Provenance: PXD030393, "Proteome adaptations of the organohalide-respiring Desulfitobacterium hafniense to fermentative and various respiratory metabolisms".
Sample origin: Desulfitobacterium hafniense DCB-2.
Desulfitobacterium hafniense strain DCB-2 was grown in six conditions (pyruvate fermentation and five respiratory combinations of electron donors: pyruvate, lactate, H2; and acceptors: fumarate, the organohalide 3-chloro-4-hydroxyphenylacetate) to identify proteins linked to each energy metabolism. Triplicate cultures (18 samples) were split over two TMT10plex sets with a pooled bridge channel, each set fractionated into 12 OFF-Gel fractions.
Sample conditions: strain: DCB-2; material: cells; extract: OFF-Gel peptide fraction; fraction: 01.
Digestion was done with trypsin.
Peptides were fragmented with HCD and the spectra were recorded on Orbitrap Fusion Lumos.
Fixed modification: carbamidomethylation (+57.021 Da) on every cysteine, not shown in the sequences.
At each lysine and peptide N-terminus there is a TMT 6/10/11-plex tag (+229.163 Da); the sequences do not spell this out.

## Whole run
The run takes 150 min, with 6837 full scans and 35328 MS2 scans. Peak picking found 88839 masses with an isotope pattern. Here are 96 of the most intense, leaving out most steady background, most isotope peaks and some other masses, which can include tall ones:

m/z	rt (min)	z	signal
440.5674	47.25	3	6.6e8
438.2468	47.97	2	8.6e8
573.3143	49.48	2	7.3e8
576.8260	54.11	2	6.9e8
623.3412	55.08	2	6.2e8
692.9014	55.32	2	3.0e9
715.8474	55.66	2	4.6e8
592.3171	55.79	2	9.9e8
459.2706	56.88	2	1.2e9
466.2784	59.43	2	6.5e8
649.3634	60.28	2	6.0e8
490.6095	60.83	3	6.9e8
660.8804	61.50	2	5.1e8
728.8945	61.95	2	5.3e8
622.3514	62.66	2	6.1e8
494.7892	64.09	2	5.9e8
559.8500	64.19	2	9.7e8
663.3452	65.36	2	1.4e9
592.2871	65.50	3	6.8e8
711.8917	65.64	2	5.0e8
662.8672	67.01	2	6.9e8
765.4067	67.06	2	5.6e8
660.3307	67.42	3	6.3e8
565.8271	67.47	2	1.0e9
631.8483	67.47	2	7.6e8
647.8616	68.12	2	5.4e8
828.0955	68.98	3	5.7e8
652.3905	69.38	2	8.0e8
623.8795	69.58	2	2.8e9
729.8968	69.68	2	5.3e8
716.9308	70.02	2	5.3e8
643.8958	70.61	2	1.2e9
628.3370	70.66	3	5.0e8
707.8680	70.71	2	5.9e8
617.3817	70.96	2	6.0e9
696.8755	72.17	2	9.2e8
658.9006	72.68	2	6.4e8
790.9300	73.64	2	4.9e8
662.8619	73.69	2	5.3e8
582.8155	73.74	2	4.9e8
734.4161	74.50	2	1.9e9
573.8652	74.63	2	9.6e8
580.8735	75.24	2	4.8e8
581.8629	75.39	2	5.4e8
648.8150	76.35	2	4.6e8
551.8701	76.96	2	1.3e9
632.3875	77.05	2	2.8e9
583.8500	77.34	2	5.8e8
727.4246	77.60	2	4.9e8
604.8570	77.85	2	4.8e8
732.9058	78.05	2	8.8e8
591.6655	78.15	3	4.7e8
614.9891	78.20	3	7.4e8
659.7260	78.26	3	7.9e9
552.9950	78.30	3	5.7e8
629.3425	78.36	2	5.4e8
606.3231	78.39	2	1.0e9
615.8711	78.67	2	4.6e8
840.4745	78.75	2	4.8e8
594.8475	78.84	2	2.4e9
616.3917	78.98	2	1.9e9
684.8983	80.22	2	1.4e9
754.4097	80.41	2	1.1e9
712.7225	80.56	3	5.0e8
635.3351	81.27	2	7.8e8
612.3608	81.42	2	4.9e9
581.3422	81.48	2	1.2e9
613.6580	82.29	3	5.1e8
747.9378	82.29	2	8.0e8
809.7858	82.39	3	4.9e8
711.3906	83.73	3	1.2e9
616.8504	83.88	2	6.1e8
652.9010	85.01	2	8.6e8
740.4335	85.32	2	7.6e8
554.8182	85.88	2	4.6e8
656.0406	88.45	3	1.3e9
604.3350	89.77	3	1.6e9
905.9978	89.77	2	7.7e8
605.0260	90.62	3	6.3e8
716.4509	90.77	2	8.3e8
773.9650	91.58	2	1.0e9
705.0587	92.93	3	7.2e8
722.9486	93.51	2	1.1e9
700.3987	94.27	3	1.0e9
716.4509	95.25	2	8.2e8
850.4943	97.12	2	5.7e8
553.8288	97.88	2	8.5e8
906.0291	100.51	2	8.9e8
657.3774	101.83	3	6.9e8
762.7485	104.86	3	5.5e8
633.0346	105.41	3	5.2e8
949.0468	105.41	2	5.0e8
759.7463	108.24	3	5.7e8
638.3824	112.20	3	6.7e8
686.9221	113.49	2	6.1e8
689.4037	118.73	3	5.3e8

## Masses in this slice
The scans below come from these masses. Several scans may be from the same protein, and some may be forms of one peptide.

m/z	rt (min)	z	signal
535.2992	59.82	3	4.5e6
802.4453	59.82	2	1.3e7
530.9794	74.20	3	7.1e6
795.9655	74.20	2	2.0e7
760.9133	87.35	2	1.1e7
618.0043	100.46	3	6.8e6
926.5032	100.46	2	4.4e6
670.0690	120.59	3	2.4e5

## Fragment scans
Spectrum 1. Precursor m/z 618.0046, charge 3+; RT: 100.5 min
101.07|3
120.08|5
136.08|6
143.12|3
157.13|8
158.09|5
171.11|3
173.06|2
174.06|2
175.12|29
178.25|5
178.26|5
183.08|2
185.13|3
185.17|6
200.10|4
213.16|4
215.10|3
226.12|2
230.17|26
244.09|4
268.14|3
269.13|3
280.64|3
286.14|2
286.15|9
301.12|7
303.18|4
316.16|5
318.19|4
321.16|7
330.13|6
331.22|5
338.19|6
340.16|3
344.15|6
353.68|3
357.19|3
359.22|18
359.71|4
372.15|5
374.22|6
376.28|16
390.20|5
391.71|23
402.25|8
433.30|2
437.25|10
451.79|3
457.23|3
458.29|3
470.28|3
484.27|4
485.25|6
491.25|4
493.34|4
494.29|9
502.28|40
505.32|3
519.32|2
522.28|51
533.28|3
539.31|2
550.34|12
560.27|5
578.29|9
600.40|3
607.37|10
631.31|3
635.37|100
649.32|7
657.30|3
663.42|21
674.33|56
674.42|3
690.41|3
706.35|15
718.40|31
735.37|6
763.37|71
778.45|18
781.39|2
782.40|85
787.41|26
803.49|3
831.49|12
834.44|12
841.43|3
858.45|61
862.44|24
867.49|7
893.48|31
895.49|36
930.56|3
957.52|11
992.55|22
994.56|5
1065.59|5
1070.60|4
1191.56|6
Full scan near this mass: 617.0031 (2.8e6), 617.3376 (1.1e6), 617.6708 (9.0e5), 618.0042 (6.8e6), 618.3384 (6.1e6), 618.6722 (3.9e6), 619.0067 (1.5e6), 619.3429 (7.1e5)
Fragment matches:
175.12  y1 +R
303.18  y2 +Q
374.22  y3 +A
502.28  y4 +Q
674.33  y6 +GD
787.41  y7 +L
858.45  y8 +A
957.52  y9 +V
1070.60  y10 +L
359.22  b1 +E
522.28  b2 +Y
635.37  b3 +L
782.40  b4 +M(ox)
895.49  b5 +L
994.56  b6 +V
1065.59  b7 +A
158.09  y1-NH3
286.15  y2-NH3
357.19  y3-NH3
484.27  y4-H2O
485.25  y4-NH3
657.30  y6-NH3
841.43  y8-NH3
718.40  b4-CH4SO
831.49  b5-CH4SO
930.56  b6-CH4SO
331.22  a1
494.29  a2
607.37  a3
867.49  a5
143.12  int. VA-CO
157.13  int. AL-CO
171.11  int. VA
173.06  int. GD
185.13  int. AL
185.17  int. LV-CO
200.10  int. QA
213.16  int. LV
244.09  int. DQ
286.14  int. LGD
301.12  int. GDQ
372.15  int. GDQA
101.07  imm Q
136.08  imm Y
230.17  whole tag
Likeliest peptide: EYLM(ox)LVALGDQAQR (0.99)
From: Histidine--tRNA ligase (hisS, B8FQR7)

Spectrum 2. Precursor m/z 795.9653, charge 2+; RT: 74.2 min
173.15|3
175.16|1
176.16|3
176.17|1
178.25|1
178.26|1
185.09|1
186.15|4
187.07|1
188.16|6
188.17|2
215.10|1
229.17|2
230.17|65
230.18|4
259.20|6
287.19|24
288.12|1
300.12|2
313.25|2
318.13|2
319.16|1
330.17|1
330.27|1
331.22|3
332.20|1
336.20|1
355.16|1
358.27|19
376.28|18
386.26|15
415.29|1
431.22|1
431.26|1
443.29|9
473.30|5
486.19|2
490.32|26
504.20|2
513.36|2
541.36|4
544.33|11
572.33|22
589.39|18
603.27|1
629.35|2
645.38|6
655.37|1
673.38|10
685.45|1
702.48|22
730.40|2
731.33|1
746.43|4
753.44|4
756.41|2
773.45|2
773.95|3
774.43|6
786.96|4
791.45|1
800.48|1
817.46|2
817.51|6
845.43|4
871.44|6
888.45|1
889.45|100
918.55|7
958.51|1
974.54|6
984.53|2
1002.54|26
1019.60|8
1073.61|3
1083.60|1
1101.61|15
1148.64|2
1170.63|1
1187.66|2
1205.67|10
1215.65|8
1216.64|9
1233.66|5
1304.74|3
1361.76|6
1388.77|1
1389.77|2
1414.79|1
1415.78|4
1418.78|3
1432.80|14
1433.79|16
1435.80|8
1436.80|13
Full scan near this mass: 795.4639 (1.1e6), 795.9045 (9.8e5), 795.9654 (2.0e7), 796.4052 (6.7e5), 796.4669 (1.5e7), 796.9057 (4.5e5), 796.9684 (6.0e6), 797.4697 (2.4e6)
Fragment matches:
376.28  y1 +K
490.32  y2 +N
589.39  y3 +V
702.48  y4 +I
817.51  y5 +D
918.55  y6 +T
1019.60  y7 +T
1148.64  y8 +E
1205.67  y9 +G
1304.74  y10 +V
287.19  b1 +G
386.26  b2 +V
443.29  b3 +G
572.33  b4 +E
673.38  b5 +T
774.43  b6 +T
889.45  b7 +D
1002.54  b8 +I
1101.61  b9 +V
1215.65  b10 +N
473.30  y2-NH3
685.45  y4-NH3
800.48  y5-NH3
1187.66  y9-H2O
655.37  b5-H2O
756.41  b6-H2O
871.44  b7-H2O
984.53  b8-H2O
1083.60  b9-H2O
259.20  a1
358.27  a2
415.29  a3
544.33  a4
645.38  a5
746.43  a6
974.54  a8
1073.61  a9
786.96  precursor-H2O++
187.07  int. GE
288.12  int. GET
300.12  int. TTD-H2O
318.13  int. TTD
330.17  int. TDI
431.22  int. TTDI
230.17  whole tag
Likeliest peptide: GVGETTDIVNK (0.99)
From: Histidine--tRNA ligase (hisS, B8FQR7)

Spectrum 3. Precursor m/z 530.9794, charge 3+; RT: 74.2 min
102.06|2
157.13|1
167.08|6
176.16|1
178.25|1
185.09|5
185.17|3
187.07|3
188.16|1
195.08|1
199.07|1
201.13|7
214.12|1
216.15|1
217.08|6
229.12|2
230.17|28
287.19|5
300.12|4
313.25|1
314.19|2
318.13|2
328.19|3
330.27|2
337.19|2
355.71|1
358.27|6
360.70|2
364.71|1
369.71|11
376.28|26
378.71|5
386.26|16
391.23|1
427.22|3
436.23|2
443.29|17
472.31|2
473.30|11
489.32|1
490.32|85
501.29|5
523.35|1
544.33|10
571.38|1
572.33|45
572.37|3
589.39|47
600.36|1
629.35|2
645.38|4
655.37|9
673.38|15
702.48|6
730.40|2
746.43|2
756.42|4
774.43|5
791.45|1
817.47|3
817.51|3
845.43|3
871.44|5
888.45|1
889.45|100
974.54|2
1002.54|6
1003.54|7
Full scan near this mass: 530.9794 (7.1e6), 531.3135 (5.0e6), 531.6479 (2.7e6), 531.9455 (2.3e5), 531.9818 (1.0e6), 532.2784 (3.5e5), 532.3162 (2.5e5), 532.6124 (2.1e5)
The same neutral mass as scan 2, in a different charge state and at about the same time. Recurring here: that scan's b6, b7, b8, y1, y2, y3, y4 and y5.
Fragment matches:
376.28  y1 +K
490.32  y2 +N
589.39  y3 +V
702.48  y4 +I
817.51  y5 +D
287.19  b1 +G
386.26  b2 +V
443.29  b3 +G
572.33  b4 +E
673.38  b5 +T
774.43  b6 +T
889.45  b7 +D
1002.54  b8 +I
472.31  y2-H2O
473.30  y2-NH3
571.38  y3-H2O
572.37  y3-NH3
655.37  b5-H2O
756.42  b6-H2O
871.44  b7-H2O
358.27  a2
544.33  a4
645.38  a5
746.43  a6
974.54  a8
187.07  int. GE
199.07  int. TD-H2O
201.13  int. DI-CO
214.12  int. VN
217.08  int. TD
229.12  int. DI
300.12  int. TTD-H2O
318.13  int. TTD
328.19  int. DIV
102.06  imm E
230.17  whole tag
1003.54  b8 isotope
Likeliest peptide: GVGETTDIVNK (0.99)
From: Histidine--tRNA ligase (hisS, B8FQR7)

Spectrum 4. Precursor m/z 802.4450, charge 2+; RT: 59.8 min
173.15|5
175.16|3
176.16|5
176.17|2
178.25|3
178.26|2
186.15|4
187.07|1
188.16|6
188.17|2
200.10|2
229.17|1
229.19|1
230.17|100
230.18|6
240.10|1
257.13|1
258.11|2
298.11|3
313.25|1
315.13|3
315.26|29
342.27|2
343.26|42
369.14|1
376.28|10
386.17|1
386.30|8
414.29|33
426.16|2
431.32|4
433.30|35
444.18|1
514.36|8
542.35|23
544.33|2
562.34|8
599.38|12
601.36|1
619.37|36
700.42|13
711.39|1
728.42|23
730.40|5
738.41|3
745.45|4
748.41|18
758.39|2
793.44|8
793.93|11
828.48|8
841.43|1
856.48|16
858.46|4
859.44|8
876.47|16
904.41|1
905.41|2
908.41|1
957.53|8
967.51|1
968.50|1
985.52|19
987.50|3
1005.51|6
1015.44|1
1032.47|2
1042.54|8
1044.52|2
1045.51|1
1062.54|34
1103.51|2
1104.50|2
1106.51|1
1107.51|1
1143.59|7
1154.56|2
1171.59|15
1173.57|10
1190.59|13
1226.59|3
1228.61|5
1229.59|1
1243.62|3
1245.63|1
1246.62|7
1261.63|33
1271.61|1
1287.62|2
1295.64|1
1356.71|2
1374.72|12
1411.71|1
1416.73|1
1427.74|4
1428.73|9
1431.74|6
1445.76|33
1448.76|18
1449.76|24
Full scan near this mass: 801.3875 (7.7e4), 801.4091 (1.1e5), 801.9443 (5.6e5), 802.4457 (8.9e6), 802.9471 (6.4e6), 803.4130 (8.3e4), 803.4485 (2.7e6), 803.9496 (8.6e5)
Fragment matches:
376.28  y1 +K
433.30  y2 +G
562.34  y3 +E
619.37  y4 +G
748.41  y5 +E
876.47  y6 +Q
1005.51  y7 +E
1062.54  y8 +G
1190.59  y9 +Q
1261.63  y10 +A
343.26  b1 +L
414.29  b2 +A
542.35  b3 +Q
599.38  b4 +G
728.42  b5 +E
856.48  b6 +Q
985.52  b7 +E
1042.54  b8 +G
1171.59  b9 +E
1228.61  b10 +G
544.33  y3-H2O
601.36  y4-H2O
730.40  y5-H2O
858.46  y6-H2O
859.44  y6-NH3
987.50  y7-H2O
1044.52  y8-H2O
1045.51  y8-NH3
1173.57  y9-NH3
1243.62  y10-H2O
711.39  b5-NH3
967.51  b7-H2O
968.50  b7-NH3
1154.56  b9-NH3
315.26  a1
386.30  a2
514.36  a3
700.42  a5
828.48  a6
957.53  a7
1143.59  a9
793.44  precursor-H2O++
793.93  precursor-NH3++
187.07  int. GE
200.10  int. AQ
240.10  int. EQ-H2O
257.13  int. AQG
258.11  int. EQ
315.13  int. QGE
386.17  int. AQGE
444.18  int. GEQE
230.17  whole tag
Likeliest peptide: LAQGEQEGEGK (0.99)
From: Histidine--tRNA ligase (hisS, B8FQR7)

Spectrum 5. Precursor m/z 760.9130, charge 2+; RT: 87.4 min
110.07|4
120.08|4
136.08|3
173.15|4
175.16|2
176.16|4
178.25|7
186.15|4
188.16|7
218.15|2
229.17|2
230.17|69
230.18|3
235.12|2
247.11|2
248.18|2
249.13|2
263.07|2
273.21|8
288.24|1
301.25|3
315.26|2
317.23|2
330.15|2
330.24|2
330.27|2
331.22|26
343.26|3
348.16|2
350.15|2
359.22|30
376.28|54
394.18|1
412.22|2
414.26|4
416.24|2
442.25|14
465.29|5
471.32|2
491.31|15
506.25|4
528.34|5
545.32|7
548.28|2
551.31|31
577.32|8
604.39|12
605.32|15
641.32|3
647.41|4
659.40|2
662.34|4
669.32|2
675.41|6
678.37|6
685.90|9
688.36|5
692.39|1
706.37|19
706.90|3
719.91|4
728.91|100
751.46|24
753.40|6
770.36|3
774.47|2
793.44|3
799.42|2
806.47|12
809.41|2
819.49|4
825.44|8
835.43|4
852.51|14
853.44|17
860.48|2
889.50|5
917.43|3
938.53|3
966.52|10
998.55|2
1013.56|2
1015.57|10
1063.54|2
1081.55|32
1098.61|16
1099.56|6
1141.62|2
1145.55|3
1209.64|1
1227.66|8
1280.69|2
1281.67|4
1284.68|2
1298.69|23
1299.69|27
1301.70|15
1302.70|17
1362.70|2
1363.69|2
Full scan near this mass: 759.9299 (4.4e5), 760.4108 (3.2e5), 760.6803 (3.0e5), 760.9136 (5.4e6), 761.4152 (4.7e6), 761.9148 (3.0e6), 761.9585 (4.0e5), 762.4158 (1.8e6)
Fragment matches:
376.28  y1 +K
491.31  y2 +D
604.39  y3 +L
751.46  y4 +F
852.51  y5 +T
1015.57  y6 +Y
359.22  b1 +E
506.25  b2 +M(ox)
669.32  b3 +Y
770.36  b4 +T
917.43  b5 +F
1145.55  b7 +LD
998.55  y6-NH3
1098.61  y7-CH4SO
442.25  b2-CH4SO
605.32  b3-CH4SO
706.37  b4-CH4SO
853.44  b5-CH4SO
966.52  b6-CH4SO
1081.55  b7-CH4SO
331.22  a1
641.32  a3
728.91  precursor-CH4SO++
120.08  imm F
136.08  imm Y
230.17  whole tag
Likeliest peptide: EM(ox)YTFLDK (0.99)
From: Histidine--tRNA ligase (hisS, B8FQR7)

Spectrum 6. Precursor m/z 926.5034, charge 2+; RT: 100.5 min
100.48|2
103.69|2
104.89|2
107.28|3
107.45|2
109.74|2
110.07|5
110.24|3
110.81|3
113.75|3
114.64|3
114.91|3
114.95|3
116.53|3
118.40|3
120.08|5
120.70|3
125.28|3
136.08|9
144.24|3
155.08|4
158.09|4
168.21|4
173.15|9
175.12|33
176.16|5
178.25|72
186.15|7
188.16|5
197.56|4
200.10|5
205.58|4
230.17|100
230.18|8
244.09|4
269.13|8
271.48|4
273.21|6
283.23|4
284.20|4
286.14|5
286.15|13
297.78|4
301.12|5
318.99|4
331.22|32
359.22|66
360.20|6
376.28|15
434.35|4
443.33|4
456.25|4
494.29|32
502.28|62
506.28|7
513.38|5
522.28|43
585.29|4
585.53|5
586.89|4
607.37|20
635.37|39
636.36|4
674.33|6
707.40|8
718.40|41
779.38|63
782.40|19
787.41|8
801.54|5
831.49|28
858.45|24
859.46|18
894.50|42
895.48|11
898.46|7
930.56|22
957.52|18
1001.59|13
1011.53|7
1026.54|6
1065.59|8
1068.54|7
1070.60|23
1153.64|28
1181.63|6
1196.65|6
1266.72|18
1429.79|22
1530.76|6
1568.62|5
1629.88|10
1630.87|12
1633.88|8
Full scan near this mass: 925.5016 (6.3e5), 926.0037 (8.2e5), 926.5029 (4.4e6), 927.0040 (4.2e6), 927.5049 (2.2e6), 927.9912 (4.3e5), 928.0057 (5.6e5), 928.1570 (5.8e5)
Same neutral mass as scan 1, in a different charge state and at about the same time. Recurring here: scan 1's b7, y1, y4, y6, y7, y8, y9 and y10.
Fragment matches:
175.12  y1 +R
502.28  y4 +QAQ
674.33  y6 +GD
787.41  y7 +L
858.45  y8 +A
957.52  y9 +V
1070.60  y10 +L
359.22  b1 +E
522.28  b2 +Y
635.37  b3 +L
782.40  b4 +M(ox)
895.48  b5 +L
1065.59  b7 +VA
158.09  y1-NH3
286.15  y2-NH3
1153.64  y11-CH4SO
1266.72  y12-CH4SO
1429.79  y13-CH4SO
718.40  b4-CH4SO
831.49  b5-CH4SO
930.56  b6-CH4SO
1001.59  b7-CH4SO
331.22  a1
494.29  a2
607.37  a3
894.50  precursor-CH4SO++
284.20  int. LVA
286.14  int. LGD
301.12  int. GDQ
360.20  int. M(ox)LV
136.08  imm Y
230.17  whole tag
Likeliest peptide: EYLM(ox)LVALGDQAQR (0.99)
From: Histidine--tRNA ligase (hisS, B8FQR7)

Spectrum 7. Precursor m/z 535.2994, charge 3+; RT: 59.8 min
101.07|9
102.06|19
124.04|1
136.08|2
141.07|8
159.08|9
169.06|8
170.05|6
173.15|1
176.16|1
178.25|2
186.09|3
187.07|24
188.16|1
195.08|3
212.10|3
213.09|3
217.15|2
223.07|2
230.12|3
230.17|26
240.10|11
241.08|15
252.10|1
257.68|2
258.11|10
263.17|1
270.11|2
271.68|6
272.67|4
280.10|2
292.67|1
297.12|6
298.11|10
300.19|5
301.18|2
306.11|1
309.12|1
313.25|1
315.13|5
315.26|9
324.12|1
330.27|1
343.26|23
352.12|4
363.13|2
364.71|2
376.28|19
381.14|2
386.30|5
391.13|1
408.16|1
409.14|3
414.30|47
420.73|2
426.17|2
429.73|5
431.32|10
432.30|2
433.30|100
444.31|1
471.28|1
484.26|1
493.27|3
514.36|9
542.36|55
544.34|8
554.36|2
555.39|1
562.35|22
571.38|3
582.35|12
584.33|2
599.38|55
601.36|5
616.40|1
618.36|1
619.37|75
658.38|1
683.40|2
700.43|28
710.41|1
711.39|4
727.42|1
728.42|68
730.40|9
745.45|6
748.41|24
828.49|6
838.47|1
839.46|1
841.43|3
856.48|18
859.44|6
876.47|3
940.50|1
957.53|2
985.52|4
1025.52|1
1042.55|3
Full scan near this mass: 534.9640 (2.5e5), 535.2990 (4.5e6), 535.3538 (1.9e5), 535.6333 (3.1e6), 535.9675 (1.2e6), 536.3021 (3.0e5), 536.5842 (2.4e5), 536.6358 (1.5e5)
The same neutral mass as scan 4, in a different charge state and at about the same time. The peaks in common include that scan's b7, b8, y1, y2, y3, y4, y5 and y6.
Fragment matches:
376.28  y1 +K
433.30  y2 +G
217.15  y2++
562.35  y3 +E
619.37  y4 +G
748.41  y5 +E
876.47  y6 +Q
343.26  b1 +L
414.30  b2 +A
542.36  b3 +Q
599.38  b4 +G
728.42  b5 +E
856.48  b6 +Q
985.52  b7 +E
1042.55  b8 +G
544.34  y3-H2O
272.67  y3-H2O++
601.36  y4-H2O
301.18  y4-H2O++
730.40  y5-H2O
859.44  y6-NH3
429.73  y6-H2O++
582.35  b4-NH3
710.41  b5-H2O
711.39  b5-NH3
838.47  b6-H2O
839.46  b6-NH3
1025.52  b8-NH3
315.26  a1
386.30  a2
514.36  a3
571.38  a4
700.43  a5
828.49  a6
957.53  a7
159.08  int. GE-CO
169.06  int. GE-H2O
186.09  int. QG
187.07  int. GE
230.12  int. EQ-CO
240.10  int. EQ-H2O
258.11  int. EQ
297.12  int. QGE-H2O
315.13  int. QGE
101.07  imm Q
102.06  imm E
230.17  whole tag
Likeliest peptide: LAQGEQEGEGK (0.99)
From: Histidine--tRNA ligase (hisS, B8FQR7)

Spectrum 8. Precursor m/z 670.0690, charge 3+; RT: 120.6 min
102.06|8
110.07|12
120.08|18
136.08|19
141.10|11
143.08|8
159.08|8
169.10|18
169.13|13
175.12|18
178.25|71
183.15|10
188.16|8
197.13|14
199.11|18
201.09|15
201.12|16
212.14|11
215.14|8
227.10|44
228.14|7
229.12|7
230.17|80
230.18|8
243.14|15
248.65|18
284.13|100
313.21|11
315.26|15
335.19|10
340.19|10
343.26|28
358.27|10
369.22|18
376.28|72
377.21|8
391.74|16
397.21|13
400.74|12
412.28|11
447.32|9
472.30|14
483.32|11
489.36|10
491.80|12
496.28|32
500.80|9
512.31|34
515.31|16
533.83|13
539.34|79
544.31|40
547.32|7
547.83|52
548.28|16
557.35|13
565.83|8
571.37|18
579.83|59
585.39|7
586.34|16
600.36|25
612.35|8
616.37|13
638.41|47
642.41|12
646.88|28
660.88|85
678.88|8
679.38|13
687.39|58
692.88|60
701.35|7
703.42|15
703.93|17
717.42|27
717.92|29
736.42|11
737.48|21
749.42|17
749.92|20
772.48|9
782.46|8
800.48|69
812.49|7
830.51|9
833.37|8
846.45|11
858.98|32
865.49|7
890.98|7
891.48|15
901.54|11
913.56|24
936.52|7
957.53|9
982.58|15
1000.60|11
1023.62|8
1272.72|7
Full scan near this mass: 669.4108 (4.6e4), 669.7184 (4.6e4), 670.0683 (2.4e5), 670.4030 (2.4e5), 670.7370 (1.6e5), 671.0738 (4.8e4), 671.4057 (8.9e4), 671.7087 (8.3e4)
Fragment matches:
376.28  y1 +K
539.34  y2 +Y
638.41  y3 +V
737.48  y4 +V
472.30  b2 +EL
600.36  b3 +Q
687.39  b4 +S
800.48  b5 +L
913.56  b6 +L
1000.60  b7 +S
358.27  y1-H2O
782.46  b5-H2O
982.58  b7-H2O
772.48  a5
102.06  imm E
136.08  imm Y
230.17  whole tag
Likeliest peptide: ELQSLLSAAEVVYK (0.99)
From: Histidine--tRNA ligase (hisS, B8FQR7)

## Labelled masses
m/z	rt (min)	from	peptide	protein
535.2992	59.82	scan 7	LAQGEQEGEGK	hisS
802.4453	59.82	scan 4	LAQGEQEGEGK	hisS
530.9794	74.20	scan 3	GVGETTDIVNK	hisS
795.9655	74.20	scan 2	GVGETTDIVNK	hisS
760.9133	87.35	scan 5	EM(ox)YTFLDK	hisS
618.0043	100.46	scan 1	EYLM(ox)LVALGDQAQR	hisS
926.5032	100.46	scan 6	EYLM(ox)LVALGDQAQR	hisS
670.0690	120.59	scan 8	ELQSLLSAAEVVYK	hisS

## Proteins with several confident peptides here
- Scans 1, 2, 3, 4, 5, 6, 7 and 8: 5 peptides of Histidine--tRNA ligase (hisS, B8FQR7). These scans cover residues 53-71, 237-250 and 316-340 of its 424 residues.